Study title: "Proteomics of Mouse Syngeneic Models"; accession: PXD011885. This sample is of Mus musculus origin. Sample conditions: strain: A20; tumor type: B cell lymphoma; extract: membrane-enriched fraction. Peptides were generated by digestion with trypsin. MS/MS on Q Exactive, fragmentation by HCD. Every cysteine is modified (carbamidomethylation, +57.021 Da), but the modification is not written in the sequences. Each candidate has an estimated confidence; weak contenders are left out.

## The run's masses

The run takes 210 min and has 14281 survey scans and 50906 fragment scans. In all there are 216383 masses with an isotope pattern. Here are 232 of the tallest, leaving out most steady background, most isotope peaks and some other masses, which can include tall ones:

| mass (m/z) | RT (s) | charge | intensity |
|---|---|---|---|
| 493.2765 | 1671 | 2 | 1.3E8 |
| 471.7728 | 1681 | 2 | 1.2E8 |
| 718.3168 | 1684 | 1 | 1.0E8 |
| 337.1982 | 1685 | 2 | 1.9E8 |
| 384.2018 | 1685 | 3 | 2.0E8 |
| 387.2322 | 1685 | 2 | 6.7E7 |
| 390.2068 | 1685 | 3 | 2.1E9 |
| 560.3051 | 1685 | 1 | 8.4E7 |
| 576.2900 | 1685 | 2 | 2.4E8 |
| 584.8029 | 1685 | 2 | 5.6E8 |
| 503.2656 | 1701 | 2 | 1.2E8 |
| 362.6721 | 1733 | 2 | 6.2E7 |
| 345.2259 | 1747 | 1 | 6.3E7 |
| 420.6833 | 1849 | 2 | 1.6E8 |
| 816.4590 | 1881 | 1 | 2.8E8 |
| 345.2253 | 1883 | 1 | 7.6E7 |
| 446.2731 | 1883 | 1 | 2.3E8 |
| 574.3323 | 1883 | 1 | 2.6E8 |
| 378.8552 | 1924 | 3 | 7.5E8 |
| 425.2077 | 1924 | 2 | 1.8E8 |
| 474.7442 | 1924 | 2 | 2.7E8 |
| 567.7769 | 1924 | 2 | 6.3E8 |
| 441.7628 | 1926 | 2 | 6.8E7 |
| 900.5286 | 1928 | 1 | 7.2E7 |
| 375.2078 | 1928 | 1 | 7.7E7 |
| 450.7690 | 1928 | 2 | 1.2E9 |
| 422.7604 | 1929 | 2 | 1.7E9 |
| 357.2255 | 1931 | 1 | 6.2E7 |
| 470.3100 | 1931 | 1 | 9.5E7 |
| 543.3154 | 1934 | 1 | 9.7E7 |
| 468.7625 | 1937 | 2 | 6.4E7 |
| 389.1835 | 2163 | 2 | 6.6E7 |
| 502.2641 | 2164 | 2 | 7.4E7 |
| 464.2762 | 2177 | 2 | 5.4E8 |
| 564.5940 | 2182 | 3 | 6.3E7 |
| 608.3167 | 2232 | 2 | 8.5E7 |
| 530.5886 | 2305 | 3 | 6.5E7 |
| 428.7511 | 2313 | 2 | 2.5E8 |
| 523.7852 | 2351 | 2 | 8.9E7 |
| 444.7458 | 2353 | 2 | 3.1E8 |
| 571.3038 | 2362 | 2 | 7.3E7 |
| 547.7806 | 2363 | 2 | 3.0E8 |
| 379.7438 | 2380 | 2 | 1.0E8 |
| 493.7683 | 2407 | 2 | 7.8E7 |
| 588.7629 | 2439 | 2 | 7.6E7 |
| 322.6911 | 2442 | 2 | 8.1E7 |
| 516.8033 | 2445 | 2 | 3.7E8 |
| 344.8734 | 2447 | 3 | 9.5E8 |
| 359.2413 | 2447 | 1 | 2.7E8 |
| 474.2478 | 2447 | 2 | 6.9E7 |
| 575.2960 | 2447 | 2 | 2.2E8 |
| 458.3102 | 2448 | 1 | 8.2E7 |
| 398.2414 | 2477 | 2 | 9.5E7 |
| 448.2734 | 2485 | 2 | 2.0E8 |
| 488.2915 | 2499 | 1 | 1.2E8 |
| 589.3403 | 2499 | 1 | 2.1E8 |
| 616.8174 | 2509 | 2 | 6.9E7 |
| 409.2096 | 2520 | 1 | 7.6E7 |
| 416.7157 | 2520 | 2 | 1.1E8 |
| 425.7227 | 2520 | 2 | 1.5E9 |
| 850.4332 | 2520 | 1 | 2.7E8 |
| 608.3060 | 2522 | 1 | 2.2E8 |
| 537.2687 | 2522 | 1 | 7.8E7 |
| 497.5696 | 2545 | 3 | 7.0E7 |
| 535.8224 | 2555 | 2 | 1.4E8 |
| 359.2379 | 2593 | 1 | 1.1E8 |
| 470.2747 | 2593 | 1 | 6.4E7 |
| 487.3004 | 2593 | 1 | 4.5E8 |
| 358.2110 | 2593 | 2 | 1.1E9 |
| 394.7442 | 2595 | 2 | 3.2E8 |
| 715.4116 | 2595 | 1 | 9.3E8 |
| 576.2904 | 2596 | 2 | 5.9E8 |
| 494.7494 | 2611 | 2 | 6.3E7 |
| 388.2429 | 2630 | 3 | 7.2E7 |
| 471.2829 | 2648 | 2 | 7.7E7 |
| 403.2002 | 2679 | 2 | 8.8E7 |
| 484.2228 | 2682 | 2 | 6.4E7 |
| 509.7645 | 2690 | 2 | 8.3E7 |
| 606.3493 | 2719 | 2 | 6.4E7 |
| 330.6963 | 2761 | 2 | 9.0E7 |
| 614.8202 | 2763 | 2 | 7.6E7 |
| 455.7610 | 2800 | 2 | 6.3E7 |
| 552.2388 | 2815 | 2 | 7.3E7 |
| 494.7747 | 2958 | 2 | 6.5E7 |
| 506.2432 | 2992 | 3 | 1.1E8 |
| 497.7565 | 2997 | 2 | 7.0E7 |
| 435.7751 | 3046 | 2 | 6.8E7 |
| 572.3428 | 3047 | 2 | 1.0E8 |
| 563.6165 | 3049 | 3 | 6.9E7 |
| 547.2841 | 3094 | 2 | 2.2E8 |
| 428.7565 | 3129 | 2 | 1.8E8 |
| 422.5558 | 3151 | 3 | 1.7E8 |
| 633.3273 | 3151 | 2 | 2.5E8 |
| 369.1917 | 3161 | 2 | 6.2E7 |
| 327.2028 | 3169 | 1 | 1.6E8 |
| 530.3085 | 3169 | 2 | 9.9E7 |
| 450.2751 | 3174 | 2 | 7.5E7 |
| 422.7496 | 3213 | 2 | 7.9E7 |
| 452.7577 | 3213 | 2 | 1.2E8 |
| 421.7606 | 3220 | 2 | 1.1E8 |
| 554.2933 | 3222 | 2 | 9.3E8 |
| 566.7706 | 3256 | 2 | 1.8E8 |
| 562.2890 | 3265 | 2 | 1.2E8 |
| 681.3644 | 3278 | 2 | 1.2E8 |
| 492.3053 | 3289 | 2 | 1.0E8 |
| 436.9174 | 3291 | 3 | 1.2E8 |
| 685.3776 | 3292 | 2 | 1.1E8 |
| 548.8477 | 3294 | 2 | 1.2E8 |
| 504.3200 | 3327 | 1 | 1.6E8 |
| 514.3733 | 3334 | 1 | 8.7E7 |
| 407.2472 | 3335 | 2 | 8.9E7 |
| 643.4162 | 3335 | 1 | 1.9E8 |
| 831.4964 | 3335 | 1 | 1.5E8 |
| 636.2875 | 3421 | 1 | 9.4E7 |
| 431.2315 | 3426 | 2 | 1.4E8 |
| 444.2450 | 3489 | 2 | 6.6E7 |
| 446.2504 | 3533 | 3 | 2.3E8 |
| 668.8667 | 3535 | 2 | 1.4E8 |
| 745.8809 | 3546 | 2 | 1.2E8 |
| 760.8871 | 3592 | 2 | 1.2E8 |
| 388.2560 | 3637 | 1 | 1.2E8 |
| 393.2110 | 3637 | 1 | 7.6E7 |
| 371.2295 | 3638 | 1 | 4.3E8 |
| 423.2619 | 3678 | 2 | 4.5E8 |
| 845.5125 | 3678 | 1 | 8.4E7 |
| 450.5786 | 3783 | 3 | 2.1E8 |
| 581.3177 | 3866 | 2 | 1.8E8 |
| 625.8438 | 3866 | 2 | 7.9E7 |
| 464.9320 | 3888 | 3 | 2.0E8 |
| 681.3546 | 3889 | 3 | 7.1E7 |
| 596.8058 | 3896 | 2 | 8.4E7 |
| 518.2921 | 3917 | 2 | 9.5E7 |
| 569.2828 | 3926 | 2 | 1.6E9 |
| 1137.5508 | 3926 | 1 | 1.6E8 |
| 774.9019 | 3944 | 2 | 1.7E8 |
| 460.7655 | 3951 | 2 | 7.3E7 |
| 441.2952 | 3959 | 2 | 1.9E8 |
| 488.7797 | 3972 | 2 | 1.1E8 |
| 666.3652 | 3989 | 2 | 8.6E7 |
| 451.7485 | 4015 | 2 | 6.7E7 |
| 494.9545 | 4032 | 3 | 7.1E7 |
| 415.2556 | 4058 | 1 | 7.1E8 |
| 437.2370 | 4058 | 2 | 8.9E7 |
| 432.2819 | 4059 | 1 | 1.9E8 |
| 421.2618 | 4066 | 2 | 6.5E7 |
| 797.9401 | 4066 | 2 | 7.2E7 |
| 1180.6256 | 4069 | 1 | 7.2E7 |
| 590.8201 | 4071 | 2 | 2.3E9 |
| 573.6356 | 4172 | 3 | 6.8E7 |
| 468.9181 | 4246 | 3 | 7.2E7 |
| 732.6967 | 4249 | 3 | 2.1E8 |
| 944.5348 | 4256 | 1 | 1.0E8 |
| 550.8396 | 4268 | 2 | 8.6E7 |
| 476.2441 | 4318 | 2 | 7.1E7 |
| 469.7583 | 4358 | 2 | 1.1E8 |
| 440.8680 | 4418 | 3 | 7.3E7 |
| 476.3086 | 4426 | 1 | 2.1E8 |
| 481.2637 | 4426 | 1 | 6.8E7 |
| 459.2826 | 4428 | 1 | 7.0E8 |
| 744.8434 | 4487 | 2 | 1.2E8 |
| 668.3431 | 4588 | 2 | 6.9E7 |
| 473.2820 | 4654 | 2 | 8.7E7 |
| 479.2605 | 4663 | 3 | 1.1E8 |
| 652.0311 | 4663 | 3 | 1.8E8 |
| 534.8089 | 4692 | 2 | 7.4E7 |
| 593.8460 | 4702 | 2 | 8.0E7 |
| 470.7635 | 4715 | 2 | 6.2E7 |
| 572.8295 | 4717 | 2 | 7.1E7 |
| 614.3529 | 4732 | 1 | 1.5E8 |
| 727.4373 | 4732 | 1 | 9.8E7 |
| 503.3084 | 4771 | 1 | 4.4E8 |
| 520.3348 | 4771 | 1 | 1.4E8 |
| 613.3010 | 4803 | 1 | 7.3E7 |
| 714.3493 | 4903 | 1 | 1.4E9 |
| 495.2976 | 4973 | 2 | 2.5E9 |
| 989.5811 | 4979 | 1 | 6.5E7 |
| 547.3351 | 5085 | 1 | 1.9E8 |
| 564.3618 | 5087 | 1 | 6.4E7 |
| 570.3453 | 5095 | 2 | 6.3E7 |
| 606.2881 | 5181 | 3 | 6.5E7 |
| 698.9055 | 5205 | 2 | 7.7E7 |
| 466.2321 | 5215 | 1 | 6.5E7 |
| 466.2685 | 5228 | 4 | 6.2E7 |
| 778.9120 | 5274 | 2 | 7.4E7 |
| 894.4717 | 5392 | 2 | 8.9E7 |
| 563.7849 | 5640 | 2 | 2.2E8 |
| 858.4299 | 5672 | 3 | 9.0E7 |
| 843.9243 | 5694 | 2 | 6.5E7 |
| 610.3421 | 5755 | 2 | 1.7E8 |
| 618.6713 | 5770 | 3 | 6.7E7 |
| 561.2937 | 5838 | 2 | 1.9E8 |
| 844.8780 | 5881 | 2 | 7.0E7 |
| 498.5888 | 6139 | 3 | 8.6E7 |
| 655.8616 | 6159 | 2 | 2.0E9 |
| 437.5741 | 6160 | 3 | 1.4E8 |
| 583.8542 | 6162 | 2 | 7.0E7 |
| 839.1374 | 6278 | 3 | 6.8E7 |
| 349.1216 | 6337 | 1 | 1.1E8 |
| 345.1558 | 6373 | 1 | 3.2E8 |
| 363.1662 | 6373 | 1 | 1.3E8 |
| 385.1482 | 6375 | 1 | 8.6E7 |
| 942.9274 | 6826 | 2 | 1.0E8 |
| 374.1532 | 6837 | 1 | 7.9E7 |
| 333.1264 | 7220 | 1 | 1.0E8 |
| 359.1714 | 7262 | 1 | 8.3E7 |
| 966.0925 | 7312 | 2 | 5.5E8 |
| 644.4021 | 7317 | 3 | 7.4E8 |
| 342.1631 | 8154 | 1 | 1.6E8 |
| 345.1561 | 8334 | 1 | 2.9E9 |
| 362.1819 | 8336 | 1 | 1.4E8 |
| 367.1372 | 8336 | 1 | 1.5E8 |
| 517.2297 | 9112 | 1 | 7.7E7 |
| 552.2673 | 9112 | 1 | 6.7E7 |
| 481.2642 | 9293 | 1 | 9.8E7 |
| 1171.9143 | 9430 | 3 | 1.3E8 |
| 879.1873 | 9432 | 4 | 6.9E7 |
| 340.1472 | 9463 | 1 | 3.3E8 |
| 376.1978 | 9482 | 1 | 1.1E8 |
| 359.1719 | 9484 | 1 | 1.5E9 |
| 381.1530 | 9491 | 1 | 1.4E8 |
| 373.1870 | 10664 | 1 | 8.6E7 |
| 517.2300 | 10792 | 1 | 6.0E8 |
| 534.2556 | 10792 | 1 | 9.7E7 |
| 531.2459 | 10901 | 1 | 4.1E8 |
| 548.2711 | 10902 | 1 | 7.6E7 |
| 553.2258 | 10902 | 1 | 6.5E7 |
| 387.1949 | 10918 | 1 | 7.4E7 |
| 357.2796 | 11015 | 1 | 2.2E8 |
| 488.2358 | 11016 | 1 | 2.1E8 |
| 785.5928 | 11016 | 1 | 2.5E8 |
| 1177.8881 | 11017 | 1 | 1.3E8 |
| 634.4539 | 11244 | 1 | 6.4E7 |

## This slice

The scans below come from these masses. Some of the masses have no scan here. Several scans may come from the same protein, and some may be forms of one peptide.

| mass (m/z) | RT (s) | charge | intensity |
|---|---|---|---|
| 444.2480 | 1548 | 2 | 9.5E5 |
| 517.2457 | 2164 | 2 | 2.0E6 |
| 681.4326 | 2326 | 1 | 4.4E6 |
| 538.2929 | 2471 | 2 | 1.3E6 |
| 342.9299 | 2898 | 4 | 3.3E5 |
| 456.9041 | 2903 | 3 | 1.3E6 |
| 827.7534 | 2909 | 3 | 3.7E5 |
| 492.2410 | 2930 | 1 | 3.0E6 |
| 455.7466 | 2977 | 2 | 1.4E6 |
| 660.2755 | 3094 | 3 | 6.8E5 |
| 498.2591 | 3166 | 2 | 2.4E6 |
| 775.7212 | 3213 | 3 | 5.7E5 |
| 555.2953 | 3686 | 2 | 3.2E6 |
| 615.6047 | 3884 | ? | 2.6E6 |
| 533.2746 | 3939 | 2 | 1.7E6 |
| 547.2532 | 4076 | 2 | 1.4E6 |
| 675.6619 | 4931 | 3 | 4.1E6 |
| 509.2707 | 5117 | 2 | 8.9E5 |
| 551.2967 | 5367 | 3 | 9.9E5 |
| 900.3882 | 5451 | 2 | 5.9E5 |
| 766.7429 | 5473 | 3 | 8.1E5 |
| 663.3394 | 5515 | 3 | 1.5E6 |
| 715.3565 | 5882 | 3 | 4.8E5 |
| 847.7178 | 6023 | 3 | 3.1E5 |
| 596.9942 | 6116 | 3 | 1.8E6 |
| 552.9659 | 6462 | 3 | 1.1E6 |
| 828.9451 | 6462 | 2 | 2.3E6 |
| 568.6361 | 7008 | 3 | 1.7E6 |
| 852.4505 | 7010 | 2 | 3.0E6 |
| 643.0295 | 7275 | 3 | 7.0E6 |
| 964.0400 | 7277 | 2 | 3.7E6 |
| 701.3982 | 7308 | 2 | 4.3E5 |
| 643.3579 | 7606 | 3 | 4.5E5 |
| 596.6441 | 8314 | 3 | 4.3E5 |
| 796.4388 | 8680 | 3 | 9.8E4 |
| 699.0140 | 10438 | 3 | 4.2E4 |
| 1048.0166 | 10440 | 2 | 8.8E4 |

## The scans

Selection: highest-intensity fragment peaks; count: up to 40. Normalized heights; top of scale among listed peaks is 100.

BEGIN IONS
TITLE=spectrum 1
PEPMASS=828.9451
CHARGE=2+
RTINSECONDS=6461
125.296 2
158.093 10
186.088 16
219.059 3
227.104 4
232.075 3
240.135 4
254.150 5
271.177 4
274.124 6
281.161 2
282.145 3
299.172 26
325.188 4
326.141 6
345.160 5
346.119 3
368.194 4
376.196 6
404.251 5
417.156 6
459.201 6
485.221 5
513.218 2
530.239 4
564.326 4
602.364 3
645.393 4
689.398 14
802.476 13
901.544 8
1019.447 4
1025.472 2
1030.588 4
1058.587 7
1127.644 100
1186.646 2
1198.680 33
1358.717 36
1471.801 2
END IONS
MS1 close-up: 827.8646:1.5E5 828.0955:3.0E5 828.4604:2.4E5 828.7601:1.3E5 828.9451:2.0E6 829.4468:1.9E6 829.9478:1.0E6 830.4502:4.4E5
Best hit: NALCAPEVISLINSR (firm)
Source protein: FAS-associated factor 2 (Faf2, Q3TDN2)
Ions assigned: y3 at 376.196; y5 at 602.364; y6 at 689.398; y7 at 802.476; y8 at 901.544; y9 at 1030.588; y10 at 1127.644; y10^2+ at 564.326; y11 at 1198.680; y12 at 1358.717; y13 at 1471.801; b2 at 186.088; b3 at 299.172; b4 at 459.201; b5 at 530.239; b3-18 at 281.161; b3-17 at 282.145; b5-17 at 513.218; a2 at 158.093; a3 at 271.177; int. PE at 227.104; int. CA at 232.075; int. LC at 274.124; int. ALC at 345.160

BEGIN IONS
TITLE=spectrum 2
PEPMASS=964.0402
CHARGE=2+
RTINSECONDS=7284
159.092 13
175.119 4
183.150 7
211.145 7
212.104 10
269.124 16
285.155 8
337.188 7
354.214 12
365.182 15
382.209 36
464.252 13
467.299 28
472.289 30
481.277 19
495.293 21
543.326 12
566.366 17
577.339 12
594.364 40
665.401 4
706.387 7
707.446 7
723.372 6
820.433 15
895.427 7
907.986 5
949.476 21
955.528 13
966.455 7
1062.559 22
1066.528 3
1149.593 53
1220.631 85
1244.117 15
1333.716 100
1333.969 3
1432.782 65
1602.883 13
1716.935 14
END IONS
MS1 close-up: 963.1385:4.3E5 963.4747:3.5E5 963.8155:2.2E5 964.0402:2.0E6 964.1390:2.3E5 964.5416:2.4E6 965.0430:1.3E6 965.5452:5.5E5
Best hit: LPNGLVIASLENYAPLSR (firm)
Source protein: Cytochrome b-c1 complex subunit 2, mitochondrial (Uqcrc2, Q9DB77)
Ions assigned: y1 at 175.119; y4 at 472.289; y5 at 543.326; y6 at 706.387; y7 at 820.433; y8 at 949.476; y9 at 1062.559; y10 at 1149.593; y11 at 1220.631; y12 at 1333.716; y13 at 1432.782; y15 at 1602.883; y16 at 1716.935; b2 at 211.145; b4 at 382.209; b5 at 495.293; b6 at 594.364; b7 at 707.446; b4-17 at 365.182; b6-17 at 577.339; a2 at 183.150; a4 at 354.214; a5 at 467.299; a6 at 566.366; parent-17^2+ at 955.528; int. PN at 212.104; int. PNG at 269.124; int. NGL at 285.155; int. PNGLV at 481.277

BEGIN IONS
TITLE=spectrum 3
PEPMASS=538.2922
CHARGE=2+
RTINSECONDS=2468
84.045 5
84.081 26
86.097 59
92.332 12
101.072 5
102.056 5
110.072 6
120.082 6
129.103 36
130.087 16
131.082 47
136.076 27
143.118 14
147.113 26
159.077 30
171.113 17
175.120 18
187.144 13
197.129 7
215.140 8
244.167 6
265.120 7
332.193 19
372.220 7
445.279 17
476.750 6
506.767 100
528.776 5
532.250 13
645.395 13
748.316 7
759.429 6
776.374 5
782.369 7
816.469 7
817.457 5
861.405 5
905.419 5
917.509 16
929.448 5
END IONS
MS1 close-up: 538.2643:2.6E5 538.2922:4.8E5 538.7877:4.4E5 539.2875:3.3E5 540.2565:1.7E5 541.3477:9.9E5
Best hit: SATGNSILGQK (firm)
Source protein: GTPase IMAP family member 1 (Gimap1, P70224)
Ions assigned: y1 at 147.113; y3 at 332.193; y4 at 445.279; y6 at 645.395; y9 at 917.509; b2 at 159.077; y1-18 at 129.103; y1-17 at 130.087; a2 at 131.082; Q-17 immonium at 84.045; K-17 immonium at 84.081; L/I immonium at 86.097; Q immonium at 101.072

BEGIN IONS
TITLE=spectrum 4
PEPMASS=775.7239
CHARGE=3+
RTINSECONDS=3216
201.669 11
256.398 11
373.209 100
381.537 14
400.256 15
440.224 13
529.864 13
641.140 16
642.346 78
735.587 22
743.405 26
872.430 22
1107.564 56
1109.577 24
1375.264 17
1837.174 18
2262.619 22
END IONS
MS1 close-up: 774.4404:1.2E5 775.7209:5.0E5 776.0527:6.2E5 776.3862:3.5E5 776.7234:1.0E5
Best hit: IAQQSEGAGLQQNQETPTAPEK (tentative)
Source protein: Endonuclease 8-like 1 (Neil1, Q8K4Q6), if the peptide is right
Ions assigned: y3 at 373.209; y6 at 642.346; y7 at 743.405; y8 at 872.430

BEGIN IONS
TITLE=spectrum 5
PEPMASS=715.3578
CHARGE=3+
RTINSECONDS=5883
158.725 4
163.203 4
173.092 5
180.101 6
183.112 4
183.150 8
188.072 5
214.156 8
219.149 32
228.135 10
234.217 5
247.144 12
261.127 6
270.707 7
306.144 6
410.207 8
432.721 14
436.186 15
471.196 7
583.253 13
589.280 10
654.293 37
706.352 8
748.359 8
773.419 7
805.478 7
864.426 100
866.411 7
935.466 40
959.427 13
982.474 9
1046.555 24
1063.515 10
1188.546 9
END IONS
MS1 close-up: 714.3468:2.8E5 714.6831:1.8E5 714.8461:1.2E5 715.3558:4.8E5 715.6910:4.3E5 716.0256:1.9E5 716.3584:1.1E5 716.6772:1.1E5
Best hit: FVYAGSNSGVVQAPLAFCEK (good)
Source protein: Semaphorin-4D (Sema4d, O09126)
Ions assigned: y3 at 436.186; y4 at 583.253; y5 at 654.293; y7 at 864.426; y7^2+ at 432.721; y8 at 935.466; y9 at 1063.515; b2 at 247.144; b3 at 410.207; b10 at 982.474; a2 at 219.149; int. VQ at 228.135; int. PLAFC at 589.280

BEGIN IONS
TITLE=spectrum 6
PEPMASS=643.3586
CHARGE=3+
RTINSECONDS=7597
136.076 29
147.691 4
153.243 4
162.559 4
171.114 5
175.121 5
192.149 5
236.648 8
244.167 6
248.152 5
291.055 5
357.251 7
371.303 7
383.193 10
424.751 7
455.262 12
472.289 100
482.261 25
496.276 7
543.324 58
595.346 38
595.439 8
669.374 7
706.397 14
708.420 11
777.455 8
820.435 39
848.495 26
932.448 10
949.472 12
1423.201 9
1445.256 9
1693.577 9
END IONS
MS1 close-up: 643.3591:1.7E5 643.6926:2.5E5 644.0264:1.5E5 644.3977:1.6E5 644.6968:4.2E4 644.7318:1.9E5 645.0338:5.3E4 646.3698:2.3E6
Against scan 2, this peptide measures about 0.99 Da heavier. The peaks in common include scan 2's y1, y4, y5, y6, y7 and y8. Moved by the same mass: scan 2's b4 to 383.193, b5 to 496.276, b6 to 595.346, b7 to 708.420.
Best hit: LPN(deam)GLVIASLENYAPLSR (good)
Source protein: Cytochrome b-c1 complex subunit 2, mitochondrial (Uqcrc2, Q9DB77)
Ions assigned: y1 at 175.121; y4 at 472.289; y4^2+ at 236.648; y5 at 543.324; y6 at 706.397; y7 at 820.435; y8 at 949.472; b4 at 383.193; b5 at 496.276; b6 at 595.346; b7 at 708.420; y4-17 at 455.262; y8-17 at 932.448; b9-18 at 848.495; int. GL at 171.114; int. PN(deam)GLV at 482.261; Y immonium at 136.076

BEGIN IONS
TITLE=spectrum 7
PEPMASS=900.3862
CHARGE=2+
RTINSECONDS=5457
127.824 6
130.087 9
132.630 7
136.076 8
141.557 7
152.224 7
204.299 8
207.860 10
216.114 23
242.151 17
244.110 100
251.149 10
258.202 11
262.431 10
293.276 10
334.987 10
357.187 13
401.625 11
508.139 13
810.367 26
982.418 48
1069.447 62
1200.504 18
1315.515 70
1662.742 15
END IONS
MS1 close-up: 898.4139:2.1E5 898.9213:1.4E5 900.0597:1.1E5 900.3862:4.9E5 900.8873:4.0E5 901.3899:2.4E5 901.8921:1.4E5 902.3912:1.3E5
Best hit: GWIQDMSGDTSSCLDK (good)
Source protein: Semaphorin-4D (Sema4d, O09126)
Ions assigned: y7 at 810.367; y9 at 982.418; y10 at 1069.447; y11 at 1200.504; y12 at 1315.515; b2 at 244.110; y1-17 at 130.087; a2 at 216.114; int. IQ at 242.151

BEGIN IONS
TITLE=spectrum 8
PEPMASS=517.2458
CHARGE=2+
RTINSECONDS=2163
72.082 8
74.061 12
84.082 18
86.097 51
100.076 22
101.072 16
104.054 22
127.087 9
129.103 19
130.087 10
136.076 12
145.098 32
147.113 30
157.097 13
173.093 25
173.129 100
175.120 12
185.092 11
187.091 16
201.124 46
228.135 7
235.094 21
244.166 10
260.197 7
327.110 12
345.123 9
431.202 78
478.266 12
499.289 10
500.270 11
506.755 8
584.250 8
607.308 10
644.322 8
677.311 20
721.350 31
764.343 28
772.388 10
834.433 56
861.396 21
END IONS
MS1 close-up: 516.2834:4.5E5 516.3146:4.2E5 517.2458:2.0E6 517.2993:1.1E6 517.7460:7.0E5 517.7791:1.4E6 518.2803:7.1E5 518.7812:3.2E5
Best hit: ATPSCPAAMK (good)
Source protein: Transmembrane protein 214 (Tmem214, Q8BM55)
Ions assigned: y1 at 147.113; y6 at 677.311; y7 at 764.343; y8 at 861.396; y8^2+ at 431.202; b2 at 173.093; y1-18 at 129.103; y1-17 at 130.087; a2 at 145.098; int. PSC-18 at 327.110; int. PSC at 345.123; int. PSCPAA at 584.250; T immonium at 74.061; K-17 immonium at 84.082; M immonium at 104.054
Looks chimeric with: TVINETTTR, charge 2, m/z 517.78; its peaks: y1 at 175.120; b2 at 201.124; y4 at 478.266; y5 at 607.308; y6 at 721.350; y7 at 834.433

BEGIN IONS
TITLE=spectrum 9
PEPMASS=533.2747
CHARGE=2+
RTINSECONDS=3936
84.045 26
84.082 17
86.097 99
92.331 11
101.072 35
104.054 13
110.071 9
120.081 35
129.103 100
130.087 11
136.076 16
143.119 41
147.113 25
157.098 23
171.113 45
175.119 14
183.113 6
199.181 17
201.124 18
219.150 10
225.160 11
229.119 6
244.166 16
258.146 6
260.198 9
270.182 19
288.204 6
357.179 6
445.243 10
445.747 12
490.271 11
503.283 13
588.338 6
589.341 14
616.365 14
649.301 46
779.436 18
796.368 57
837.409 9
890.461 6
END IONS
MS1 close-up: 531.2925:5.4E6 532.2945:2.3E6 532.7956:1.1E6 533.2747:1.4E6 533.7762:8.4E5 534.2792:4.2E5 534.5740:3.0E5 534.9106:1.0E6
Best hit: GLVFGGCVEK (good)
Source protein: Endonuclease 8-like 1 (Neil1, Q8K4Q6)
Ions assigned: y1 at 147.113; y6 at 649.301; y7 at 796.368; b2 at 171.113; b3 at 270.182; y1-18 at 129.103; y1-17 at 130.087; y2-18 at 258.146; a2 at 143.119; int. VE-28 at 201.124; int. VE at 229.119; E-18 immonium at 84.045; K-17 immonium at 84.082; L/I immonium at 86.097; F immonium at 120.081

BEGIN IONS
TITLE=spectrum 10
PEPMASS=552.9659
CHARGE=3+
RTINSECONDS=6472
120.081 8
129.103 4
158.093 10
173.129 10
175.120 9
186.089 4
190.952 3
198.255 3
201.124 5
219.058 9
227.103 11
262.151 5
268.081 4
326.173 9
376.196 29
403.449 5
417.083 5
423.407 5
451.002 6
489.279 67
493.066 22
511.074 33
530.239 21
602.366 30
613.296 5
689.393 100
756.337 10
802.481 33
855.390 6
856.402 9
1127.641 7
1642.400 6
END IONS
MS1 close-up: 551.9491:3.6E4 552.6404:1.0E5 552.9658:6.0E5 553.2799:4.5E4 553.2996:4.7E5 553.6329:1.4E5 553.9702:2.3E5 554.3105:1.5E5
The same neutral mass as scan 1, at another charge and at about the same time. Shared peaks include scan 1's b2, b5, y3, y5, y6, y7 and y10.
Best hit: NALCAPEVISLINSR (firm)
Source protein: FAS-associated factor 2 (Faf2, Q3TDN2)
Ions assigned: y1 at 175.120; y2 at 262.151; y3 at 376.196; y4 at 489.279; y5 at 602.366; y6 at 689.393; y7 at 802.481; y10 at 1127.641; b2 at 186.089; b5 at 530.239; b7 at 756.337; b8 at 855.390; a2 at 158.093; int. IS-28 at 173.129; int. IS at 201.124; int. PE at 227.103; int. PEV at 326.173

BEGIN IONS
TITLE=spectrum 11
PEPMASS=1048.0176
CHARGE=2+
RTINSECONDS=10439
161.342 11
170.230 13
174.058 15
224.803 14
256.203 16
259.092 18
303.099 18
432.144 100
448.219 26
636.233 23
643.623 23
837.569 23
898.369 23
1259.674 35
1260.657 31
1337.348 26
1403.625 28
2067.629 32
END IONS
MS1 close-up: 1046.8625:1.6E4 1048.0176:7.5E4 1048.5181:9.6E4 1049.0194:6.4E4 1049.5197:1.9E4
Best hit: (ac)-MEEFGISPGQLVAVFWDK (good)
Source protein: Anamorsin (Ciapin1, Q8WTY4)
Ions assigned: y3 at 448.219; y11 at 1259.674; b1 at 174.058; b2 at 303.099; b3 at 432.144; b5 at 636.233; int. EE at 259.092

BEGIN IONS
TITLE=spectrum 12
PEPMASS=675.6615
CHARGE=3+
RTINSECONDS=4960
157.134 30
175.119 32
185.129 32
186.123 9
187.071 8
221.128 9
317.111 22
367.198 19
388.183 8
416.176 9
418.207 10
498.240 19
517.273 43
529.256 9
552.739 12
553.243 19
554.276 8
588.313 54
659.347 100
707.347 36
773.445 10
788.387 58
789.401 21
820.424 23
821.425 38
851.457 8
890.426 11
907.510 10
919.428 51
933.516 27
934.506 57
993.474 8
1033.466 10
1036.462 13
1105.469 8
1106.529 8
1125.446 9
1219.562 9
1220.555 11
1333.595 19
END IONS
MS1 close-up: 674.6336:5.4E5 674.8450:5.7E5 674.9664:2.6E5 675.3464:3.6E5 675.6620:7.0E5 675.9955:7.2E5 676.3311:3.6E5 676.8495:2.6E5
Best hit: LALEQHNWNMEAAVQDR (firm)
Source protein: FAS-associated factor 2 (Faf2, Q3TDN2)
Ions assigned: y1 at 175.119; y3 at 418.207; y4 at 517.273; y5 at 588.313; y6 at 659.347; y7 at 788.387; y8 at 919.428; y9 at 1033.466; y10 at 1219.562; y11 at 1333.595; b2 at 185.129; b9 at 1106.529; b7-17 at 789.401; b10-17 at 1220.555; a2 at 157.134

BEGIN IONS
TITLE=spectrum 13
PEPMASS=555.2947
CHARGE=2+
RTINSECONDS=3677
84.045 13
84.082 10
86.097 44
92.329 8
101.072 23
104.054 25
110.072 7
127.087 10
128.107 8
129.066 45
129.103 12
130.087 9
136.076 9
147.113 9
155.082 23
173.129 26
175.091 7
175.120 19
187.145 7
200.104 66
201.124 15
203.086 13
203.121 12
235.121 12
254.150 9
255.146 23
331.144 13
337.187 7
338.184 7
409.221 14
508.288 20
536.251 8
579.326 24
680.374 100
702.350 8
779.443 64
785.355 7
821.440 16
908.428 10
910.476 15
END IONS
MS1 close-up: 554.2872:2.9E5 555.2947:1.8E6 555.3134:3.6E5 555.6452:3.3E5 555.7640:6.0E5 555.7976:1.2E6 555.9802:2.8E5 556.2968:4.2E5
Best hit: GAAMVTAVAYR (firm)
Source protein: Hexokinase-2 (Hk2, O08528) (or a close relative)
Ions assigned: y1 at 175.120; y2 at 338.184; y3 at 409.221; y4 at 508.288; y5 at 579.326; y6 at 680.374; y7 at 779.443; y8 at 910.476; b2 at 129.066; b3 at 200.104; b4 at 331.144; a2 at 101.072; int. VT-28 at 173.129; int. AM-28 at 175.091; int. VT at 201.124; int. AM at 203.086; M immonium at 104.054; Y immonium at 136.076

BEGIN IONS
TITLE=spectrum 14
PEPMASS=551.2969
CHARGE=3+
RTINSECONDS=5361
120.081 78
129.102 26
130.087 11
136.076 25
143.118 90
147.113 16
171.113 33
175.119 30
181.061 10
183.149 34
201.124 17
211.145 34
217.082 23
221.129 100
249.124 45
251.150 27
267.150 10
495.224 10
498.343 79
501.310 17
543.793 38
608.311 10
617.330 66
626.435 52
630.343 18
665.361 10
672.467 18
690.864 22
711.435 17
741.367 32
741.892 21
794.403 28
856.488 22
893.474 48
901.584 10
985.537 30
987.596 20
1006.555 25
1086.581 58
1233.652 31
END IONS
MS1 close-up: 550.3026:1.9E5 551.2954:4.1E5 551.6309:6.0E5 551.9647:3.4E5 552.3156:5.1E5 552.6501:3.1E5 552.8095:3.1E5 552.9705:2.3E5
Best hit: AVTFFTEDDKPLLR (firm)
Source protein: Probable ATP-dependent RNA helicase DDX52 (Ddx52, Q8K301)
Ions assigned: y1 at 175.119; y4 at 498.343; y5 at 626.435; y7 at 856.488; y8 at 985.537; y9 at 1086.581; y9^2+ at 543.793; y10 at 1233.652; y10^2+ at 617.330; y11^2+ at 690.864; b2 at 171.113; a2 at 143.118; int. PL-28 at 183.149; int. VT at 201.124; int. PL at 211.145; int. TF-28 at 221.129; int. TF at 249.124; F immonium at 120.081

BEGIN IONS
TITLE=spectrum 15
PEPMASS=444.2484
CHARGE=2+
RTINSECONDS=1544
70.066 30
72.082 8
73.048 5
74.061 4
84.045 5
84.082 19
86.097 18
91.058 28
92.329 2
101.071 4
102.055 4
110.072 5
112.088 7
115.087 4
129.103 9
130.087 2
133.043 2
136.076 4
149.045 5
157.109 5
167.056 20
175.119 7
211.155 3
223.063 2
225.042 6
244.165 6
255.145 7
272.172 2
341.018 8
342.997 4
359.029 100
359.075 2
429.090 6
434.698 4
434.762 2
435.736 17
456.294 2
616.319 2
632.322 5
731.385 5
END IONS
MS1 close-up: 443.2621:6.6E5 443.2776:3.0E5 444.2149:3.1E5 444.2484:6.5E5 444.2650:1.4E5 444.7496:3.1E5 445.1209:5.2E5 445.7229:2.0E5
Best hit: RVLSCPR (firm)
Source protein: Mitochondrial amidoxime reducing component 2 (Mtarc2, Q922Q1) (or a close relative)
Ions assigned: y1 at 175.119; y2 at 272.172; y5 at 632.322; y6 at 731.385; b4 at 456.294; b5 at 616.319; y1-18 at 157.109; y2-17 at 255.145; parent-17^2+ at 435.736; P immonium at 70.066; V immonium at 72.082; L/I immonium at 86.097; R-17 immonium at 112.088; C(cam) immonium at 133.043

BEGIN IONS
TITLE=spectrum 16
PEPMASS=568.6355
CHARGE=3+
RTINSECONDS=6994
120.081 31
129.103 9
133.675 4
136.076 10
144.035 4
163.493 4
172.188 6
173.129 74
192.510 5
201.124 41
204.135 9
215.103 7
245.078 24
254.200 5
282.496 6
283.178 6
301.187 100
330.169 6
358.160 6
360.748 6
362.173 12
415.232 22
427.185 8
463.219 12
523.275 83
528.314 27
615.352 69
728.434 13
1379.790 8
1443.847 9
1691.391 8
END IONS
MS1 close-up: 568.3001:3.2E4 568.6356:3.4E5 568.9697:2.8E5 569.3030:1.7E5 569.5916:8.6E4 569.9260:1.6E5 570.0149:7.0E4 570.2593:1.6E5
Best hit: TVFDVAVDELSLNPGK (firm)
Source protein: Hexokinase-2 (Hk2, O08528)
Ions assigned: y2 at 204.135; y3 at 301.187; y4 at 415.232; y5 at 528.314; y6 at 615.352; y7 at 728.434; b2 at 201.124; b4 at 463.219; y1-18 at 129.103; y3-18 at 283.178; a2 at 173.129; int. DV at 215.103; int. DE at 245.078; int. ELS at 330.169; int. DEL at 358.160; int. VFD at 362.173; F immonium at 120.081

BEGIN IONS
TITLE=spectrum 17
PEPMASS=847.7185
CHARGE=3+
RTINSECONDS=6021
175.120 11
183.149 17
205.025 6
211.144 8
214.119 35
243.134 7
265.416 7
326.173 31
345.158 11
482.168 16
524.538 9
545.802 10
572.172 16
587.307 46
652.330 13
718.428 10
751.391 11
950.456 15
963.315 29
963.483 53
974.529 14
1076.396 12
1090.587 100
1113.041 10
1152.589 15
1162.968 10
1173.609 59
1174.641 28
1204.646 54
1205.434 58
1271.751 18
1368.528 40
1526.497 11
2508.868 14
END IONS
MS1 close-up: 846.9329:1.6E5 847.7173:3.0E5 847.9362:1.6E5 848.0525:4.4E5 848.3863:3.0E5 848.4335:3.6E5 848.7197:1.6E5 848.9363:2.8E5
Best hit: CCNHPYMIEYPIDPVTQEFK (good)
Source protein: Lymphocyte-specific helicase (Hells, Q60848)
Ions assigned: y5 at 652.330; y6 at 751.391; y8 at 963.483; y10 at 1173.609; y10^2+ at 587.307; b4 at 572.172; b7 at 963.315; b7^2+ at 482.168; b8 at 1076.396; b9 at 1205.434; b10 at 1368.528; int. PI-28 at 183.149; int. PI at 211.144; int. IE at 243.134

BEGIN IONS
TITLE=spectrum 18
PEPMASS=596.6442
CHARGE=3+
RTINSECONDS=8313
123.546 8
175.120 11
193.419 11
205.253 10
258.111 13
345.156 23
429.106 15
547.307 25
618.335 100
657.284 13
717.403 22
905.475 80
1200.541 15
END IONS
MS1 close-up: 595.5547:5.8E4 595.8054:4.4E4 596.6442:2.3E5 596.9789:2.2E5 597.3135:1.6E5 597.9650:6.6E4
Best hit: EAQAEQLLGMVACLVR (good)
Source protein: GTPase IMAP family member 1 (Gimap1, P70224)
Ions assigned: y1 at 175.120; y4 at 547.307; y5 at 618.335; y6 at 717.403; y8 at 905.475; b6 at 657.284; int. EQ at 258.111

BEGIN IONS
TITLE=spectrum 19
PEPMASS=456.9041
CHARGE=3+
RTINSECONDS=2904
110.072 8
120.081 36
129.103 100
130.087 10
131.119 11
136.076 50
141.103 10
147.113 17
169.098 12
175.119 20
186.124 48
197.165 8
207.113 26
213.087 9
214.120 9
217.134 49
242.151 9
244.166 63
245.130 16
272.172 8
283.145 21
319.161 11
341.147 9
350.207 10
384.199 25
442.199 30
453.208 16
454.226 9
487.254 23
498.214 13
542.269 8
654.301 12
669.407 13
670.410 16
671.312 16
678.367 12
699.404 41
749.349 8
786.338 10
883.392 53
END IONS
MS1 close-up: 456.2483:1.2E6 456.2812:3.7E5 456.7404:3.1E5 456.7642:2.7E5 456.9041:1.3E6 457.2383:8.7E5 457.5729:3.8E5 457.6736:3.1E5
Best hit: KLPFPDETHER (firm)
Source protein: GPI-anchor transamidase component GPAA1 (Gpaa1, Q9WTK3)
Ions assigned: y1 at 175.119; y4 at 542.269; y5 at 671.312; y6 at 786.338; y7 at 883.392; y7^2+ at 442.199; H immonium at 110.072; F immonium at 120.081

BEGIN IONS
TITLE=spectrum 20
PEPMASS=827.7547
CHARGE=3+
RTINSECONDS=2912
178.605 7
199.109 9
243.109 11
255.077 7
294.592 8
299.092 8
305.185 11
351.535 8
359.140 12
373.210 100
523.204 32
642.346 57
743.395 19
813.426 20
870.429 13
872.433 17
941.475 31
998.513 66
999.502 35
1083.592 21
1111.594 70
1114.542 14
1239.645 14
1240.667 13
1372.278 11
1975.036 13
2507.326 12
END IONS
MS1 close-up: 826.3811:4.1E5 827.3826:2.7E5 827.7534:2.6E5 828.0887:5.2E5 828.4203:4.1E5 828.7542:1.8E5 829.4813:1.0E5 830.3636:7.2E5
Best hit: RIAQQSEGAGLQQNQETPTAPEK (firm)
Source protein: Endonuclease 8-like 1 (Neil1, Q8K4Q6)
Ions assigned: y3 at 373.210; y6 at 642.346; y7 at 743.395; y8 at 872.433; y10 at 1114.542; b7 at 813.426; b8 at 870.429; b9 at 941.475; b10 at 998.513; b11 at 1111.594; b12 at 1239.645; a11 at 1083.592; int. TP at 199.109; int. QN at 243.109

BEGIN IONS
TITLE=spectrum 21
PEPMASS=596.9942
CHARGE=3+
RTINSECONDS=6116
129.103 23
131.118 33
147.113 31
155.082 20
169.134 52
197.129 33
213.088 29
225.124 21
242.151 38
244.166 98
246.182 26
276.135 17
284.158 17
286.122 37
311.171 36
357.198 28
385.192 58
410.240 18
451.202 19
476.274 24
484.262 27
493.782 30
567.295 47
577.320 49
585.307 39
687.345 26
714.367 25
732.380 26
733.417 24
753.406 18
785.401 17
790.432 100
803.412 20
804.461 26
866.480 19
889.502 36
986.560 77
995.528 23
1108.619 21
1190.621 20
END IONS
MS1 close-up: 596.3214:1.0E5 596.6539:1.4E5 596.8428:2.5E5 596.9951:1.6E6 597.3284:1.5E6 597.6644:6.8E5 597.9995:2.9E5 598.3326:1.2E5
Best hit: LQNPDLLELCHLVPK (firm)
Source protein: Endonuclease 8-like 1 (Neil1, Q8K4Q6)
Ions assigned: y1 at 147.113; y2 at 244.166; y6 at 753.406; y7 at 866.480; y8 at 995.528; y9 at 1108.619; b2 at 242.151; y1-18 at 129.103; b2-17 at 225.124
Looks chimeric with: PGMVVTFAPVNVTTEVK, charge 3, m/z 596.99; its peaks: b2 at 155.082; y2 at 246.182; b3 at 286.122; b4 at 385.192; y4 at 476.274; b5 at 484.262; y5 at 577.320; b6 at 585.307; b7 at 732.380; y7 at 790.432; b8 at 803.412; y8 at 889.502

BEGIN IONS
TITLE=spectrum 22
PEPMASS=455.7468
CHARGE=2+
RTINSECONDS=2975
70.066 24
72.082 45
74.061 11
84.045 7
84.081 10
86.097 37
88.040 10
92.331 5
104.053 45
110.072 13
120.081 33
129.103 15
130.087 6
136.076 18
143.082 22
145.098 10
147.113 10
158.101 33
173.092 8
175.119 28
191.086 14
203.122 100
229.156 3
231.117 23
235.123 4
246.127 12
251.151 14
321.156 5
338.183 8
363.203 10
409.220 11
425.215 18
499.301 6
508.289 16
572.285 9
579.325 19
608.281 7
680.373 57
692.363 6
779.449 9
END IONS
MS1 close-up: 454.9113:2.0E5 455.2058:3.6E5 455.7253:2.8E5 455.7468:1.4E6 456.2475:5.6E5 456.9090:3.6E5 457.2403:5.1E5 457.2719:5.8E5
Compared with scan 13, this peptide measures about 199.10 Da lighter. The peaks in common include scan 13's y1, y2, y3, y4, y5, y6 and y7.
Best hit: MVTAVAYR (firm)
Source protein: Hexokinase-2 (Hk2, O08528) (or a close relative)
Ions assigned: y1 at 175.119; y2 at 338.183; y3 at 409.220; y4 at 508.289; y5 at 579.325; y6 at 680.373; y7 at 779.449; b2 at 231.117; y2-17 at 321.156; a2 at 203.122; int. TA-28 at 145.098; int. TA at 173.092; V immonium at 72.082; T immonium at 74.061; M immonium at 104.053; Y immonium at 136.076

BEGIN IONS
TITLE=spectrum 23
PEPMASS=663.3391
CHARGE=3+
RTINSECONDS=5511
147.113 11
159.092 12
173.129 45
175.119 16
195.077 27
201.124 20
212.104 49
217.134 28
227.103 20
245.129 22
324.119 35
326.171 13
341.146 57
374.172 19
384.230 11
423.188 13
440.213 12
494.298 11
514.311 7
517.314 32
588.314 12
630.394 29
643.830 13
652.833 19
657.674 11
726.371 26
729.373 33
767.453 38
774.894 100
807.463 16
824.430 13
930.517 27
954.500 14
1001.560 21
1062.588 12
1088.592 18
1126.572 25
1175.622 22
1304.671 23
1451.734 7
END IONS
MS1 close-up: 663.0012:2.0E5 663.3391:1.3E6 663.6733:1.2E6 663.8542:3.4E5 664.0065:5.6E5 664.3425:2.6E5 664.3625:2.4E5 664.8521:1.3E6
Best hit: NPEVPFESSAYHISALAR (firm)
Source protein: Endonuclease 8-like 1 (Neil1, Q8K4Q6)
Ions assigned: y1 at 175.119; y5 at 517.314; y6 at 630.394; y7 at 767.453; y7^2+ at 384.230; y8 at 930.517; y9 at 1001.560; y10 at 1088.592; y11 at 1175.622; y11^2+ at 588.314; y12 at 1304.671; y12^2+ at 652.833; y13 at 1451.734; y13^2+ at 726.371; y14^2+ at 774.894; y15^2+ at 824.430; b2 at 212.104; b3 at 341.146; b4 at 440.213; y12-18^2+ at 643.830; b2-17 at 195.077; b3-17 at 324.119; b4-17 at 423.188; int. IS-28 at 173.129; int. IS at 201.124; int. PF-28 at 217.134; int. PE at 227.103; int. PF at 245.129; int. PEV at 326.171; int. PFE at 374.172

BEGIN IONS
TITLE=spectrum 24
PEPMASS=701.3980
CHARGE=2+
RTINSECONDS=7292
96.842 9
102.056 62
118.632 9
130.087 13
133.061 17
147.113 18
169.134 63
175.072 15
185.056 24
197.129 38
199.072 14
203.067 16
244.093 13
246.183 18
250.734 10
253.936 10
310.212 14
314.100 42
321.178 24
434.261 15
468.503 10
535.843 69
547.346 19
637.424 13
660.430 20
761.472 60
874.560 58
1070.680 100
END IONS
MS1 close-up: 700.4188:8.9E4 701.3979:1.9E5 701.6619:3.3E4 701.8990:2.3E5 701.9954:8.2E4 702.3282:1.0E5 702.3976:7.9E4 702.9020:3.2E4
Best hit: DSEPVLTLLLSSK (firm)
Source protein: Semaphorin-4D (Sema4d, O09126)
Ions assigned: y1 at 147.113; y3 at 321.178; y4 at 434.261; y5 at 547.346; y6 at 660.430; y7 at 761.472; y8 at 874.560; y10 at 1070.680; y10^2+ at 535.843; b2 at 203.067; y1-17 at 130.087; b2-18 at 185.056; b3-18 at 314.100; a2 at 175.072; int. PV-28 at 169.134; int. PV at 197.129; int. PVL at 310.212; int. PVLTLL at 637.424; E immonium at 102.056

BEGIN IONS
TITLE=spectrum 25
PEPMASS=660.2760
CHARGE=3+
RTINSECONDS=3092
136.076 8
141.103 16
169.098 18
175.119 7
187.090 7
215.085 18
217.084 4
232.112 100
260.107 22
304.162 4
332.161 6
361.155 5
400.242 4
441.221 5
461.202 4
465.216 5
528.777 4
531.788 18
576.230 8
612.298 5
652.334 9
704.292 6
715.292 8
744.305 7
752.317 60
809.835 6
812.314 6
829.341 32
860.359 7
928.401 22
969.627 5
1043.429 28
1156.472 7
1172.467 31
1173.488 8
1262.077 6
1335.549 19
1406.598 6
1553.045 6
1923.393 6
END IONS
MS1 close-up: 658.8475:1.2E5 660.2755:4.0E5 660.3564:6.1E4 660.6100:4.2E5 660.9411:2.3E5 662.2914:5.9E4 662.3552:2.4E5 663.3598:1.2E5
Best hit: CVTDPAYEDVNNCHER (firm)
Source protein: Pre-mRNA-splicing factor SYF1 (Xab2, Q9DCD2)
Ions assigned: y1 at 175.119; y2 at 304.162; y3 at 441.221; y5 at 715.292; y6 at 829.341; y7 at 928.401; y8 at 1043.429; y9 at 1172.467; y10 at 1335.549; y11 at 1406.598; y12^2+ at 752.317; y13^2+ at 809.835; y14^2+ at 860.359; b2 at 260.107; b3 at 361.155; y6-17 at 812.314; a2 at 232.112; int. PA-28 at 141.103; int. PA at 169.098; int. TD at 217.084; int. PAY at 332.161; int. PAYE at 461.202; int. PAYED at 576.230; Y immonium at 136.076

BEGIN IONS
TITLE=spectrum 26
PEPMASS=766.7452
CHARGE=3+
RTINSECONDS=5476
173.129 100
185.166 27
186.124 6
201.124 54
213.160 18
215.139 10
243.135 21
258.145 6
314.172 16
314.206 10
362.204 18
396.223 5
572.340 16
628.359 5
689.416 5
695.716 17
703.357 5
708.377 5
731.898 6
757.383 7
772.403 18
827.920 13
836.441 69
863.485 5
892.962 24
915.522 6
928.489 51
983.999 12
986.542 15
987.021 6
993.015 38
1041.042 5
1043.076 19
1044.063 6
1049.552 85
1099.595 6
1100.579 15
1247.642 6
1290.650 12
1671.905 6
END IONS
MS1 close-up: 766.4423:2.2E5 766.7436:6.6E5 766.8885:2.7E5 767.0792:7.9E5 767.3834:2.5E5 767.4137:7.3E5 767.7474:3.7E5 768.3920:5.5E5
Best hit: TVLEALQQCRPSPELTLSQK (firm)
Source protein: Endonuclease 8-like 1 (Neil1, Q8K4Q6)
Ions assigned: y3 at 362.204; y6 at 689.416; y8 at 915.522; y10 at 1099.595; y11^2+ at 628.359; y12^2+ at 708.377; y13^2+ at 772.403; y14^2+ at 836.441; y15^2+ at 892.962; y16^2+ at 928.489; y17^2+ at 993.015; y18^2+ at 1049.552; b2 at 201.124; b3 at 314.206; y2-17 at 258.145; y14-17^2+ at 827.920; y17-18^2+ at 983.999; y18-17^2+ at 1041.042; a2 at 173.129; int. VL-28 at 185.166; int. VL at 213.160; int. LT at 215.139; int. LE at 243.135; int. LEA at 314.172

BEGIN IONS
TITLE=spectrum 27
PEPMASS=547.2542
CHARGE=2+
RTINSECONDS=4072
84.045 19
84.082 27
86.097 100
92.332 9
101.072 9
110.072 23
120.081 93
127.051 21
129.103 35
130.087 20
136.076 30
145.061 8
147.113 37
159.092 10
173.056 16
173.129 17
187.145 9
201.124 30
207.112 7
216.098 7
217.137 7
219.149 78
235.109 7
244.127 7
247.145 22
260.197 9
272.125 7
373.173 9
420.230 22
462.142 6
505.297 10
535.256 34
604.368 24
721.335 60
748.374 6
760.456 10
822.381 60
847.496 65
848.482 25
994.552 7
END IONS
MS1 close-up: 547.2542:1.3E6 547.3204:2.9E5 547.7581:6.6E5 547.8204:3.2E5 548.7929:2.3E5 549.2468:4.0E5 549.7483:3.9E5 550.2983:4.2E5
Best hit: GDVTWDCIK (firm)
Source protein: Transmembrane protein 214 (Tmem214, Q8BM55)
Ions assigned: y1 at 147.113; y2 at 260.197; y3 at 420.230; y4 at 535.256; y5 at 721.335; y6 at 822.381; b2 at 173.056; b3 at 272.125; b4 at 373.173; y1-18 at 129.103; y1-17 at 130.087; a2 at 145.061; a3 at 244.127; int. WDC at 462.142; K-17 immonium at 84.082; L/I immonium at 86.097; W immonium at 159.092
Looks chimeric with: VFSGVVSTGLK, charge 2, m/z 547.32; its peaks: b2 at 247.145; y5 at 505.297; y6 at 604.368; y8 at 760.456; y9 at 847.496

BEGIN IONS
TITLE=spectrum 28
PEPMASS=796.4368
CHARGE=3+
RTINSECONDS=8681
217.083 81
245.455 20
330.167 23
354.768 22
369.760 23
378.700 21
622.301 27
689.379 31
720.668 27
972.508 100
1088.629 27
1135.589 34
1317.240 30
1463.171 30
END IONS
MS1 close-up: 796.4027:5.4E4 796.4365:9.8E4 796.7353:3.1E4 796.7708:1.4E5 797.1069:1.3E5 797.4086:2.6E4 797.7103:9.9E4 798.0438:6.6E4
Best hit: SELLSPLLTLGQYPWAASLAEK (tentative)
Source protein: Nuclear pore complex protein Nup133 (Nup133, Q8R0G9), if the peptide is right
Ions assigned: y7 at 689.379; y9 at 972.508; y10 at 1135.589; b2 at 217.083; b3 at 330.167

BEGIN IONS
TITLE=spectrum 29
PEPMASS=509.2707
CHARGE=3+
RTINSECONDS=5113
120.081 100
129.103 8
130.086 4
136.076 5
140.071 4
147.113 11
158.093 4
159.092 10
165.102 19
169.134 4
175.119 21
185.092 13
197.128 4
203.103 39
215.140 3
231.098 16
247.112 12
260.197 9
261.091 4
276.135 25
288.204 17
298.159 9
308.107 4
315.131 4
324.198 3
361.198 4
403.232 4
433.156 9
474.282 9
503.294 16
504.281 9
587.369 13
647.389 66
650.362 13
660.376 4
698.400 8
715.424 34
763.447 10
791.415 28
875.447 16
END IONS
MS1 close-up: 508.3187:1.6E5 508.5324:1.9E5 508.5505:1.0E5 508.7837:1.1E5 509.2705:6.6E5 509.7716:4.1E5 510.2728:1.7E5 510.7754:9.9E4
Best hit: none found

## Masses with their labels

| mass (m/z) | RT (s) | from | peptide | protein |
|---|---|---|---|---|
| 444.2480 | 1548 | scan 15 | RVLSCPR | Mtarc2 (or a close relative) |
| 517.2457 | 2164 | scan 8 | ATPSCPAAMK | Tmem214 |
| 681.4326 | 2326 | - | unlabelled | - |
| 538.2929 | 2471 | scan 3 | SATGNSILGQK | Gimap1 |
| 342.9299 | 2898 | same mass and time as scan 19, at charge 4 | KLPFPDETHER | Gpaa1 |
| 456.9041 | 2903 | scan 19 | KLPFPDETHER | Gpaa1 |
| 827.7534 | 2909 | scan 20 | RIAQQSEGAGLQQNQETPTAPEK | Neil1 |
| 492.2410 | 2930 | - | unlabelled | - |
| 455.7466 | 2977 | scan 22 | MVTAVAYR | Hk2 (or a close relative) |
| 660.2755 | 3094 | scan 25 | CVTDPAYEDVNNCHER | Xab2 |
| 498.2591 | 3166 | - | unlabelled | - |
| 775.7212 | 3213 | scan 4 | IAQQSEGAGLQQNQETPTAPEK (uncertain) | Neil1, if the peptide is right |
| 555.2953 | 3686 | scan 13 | GAAMVTAVAYR | Hk2 (or a close relative) |
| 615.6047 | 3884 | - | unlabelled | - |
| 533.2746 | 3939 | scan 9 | GLVFGGCVEK | Neil1 |
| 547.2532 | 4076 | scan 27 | GDVTWDCIK | Tmem214 |
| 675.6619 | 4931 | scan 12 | LALEQHNWNMEAAVQDR | Faf2 |
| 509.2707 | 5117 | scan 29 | unlabelled | - |
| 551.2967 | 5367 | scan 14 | AVTFFTEDDKPLLR | Ddx52 |
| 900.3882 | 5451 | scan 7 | GWIQDMSGDTSSCLDK | Sema4d |
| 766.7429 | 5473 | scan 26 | TVLEALQQCRPSPELTLSQK | Neil1 |
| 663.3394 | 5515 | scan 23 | NPEVPFESSAYHISALAR | Neil1 |
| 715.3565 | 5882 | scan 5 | FVYAGSNSGVVQAPLAFCEK | Sema4d |
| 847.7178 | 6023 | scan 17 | CCNHPYMIEYPIDPVTQEFK | Hells |
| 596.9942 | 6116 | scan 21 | LQNPDLLELCHLVPK | Neil1 |
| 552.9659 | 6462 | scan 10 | NALCAPEVISLINSR | Faf2 |
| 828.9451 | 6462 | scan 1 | NALCAPEVISLINSR | Faf2 |
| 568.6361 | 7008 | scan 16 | TVFDVAVDELSLNPGK | Hk2 |
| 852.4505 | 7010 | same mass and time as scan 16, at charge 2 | TVFDVAVDELSLNPGK | Hk2 |
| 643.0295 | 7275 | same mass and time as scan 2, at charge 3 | LPNGLVIASLENYAPLSR | Uqcrc2 |
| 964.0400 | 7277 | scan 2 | LPNGLVIASLENYAPLSR | Uqcrc2 |
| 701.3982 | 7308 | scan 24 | DSEPVLTLLLSSK | Sema4d |
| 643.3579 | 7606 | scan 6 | LPN(deam)GLVIASLENYAPLSR | Uqcrc2 |
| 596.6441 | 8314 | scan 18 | EAQAEQLLGMVACLVR | Gimap1 |
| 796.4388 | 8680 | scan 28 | SELLSPLLTLGQYPWAASLAEK (uncertain) | Nup133, if the peptide is right |
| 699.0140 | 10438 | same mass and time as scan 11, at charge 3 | (ac)-MEEFGISPGQLVAVFWDK | Ciapin1 |
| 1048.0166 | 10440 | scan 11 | (ac)-MEEFGISPGQLVAVFWDK | Ciapin1 |

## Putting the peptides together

- Scans 1, 10 and 12: 2 peptides of FAS-associated factor 2 (Faf2, Q3TDN2). These scans cover residues 34-50 and 191-205 of its 445 residues.
- Scans 3 and 18: 2 peptides of GTPase IMAP family member 1 (Gimap1, P70224). These scans cover residues 17-27 and 174-189 of its 277 residues.
- Scans 5, 7 and 24: 3 peptides of Semaphorin-4D (Sema4d, O09126). These scans cover residues 469-481, 486-505 and 541-556 of its 861 residues.
- Scans 8 and 27: 2 peptides of Transmembrane protein 214 (Tmem214, Q8BM55). These scans cover residues 373-382 and 647-655 of its 687 residues.
- Scans 9, 20, 21, 23 and 26: 5 peptides of Endonuclease 8-like 1 (Neil1, Q8K4Q6). These scans cover residues 20-29, 35-52, 196-215, 220-234 and 334-356 of its 389 residues. Scan 4 may belong here too.
- Scans 13, 16 and 22: 3 peptides of Hexokinase-2 (Hk2, O08528). These scans cover residues 452-462 and 723-738 of its 917 residues. 2 of the peptides could also come from a close relative.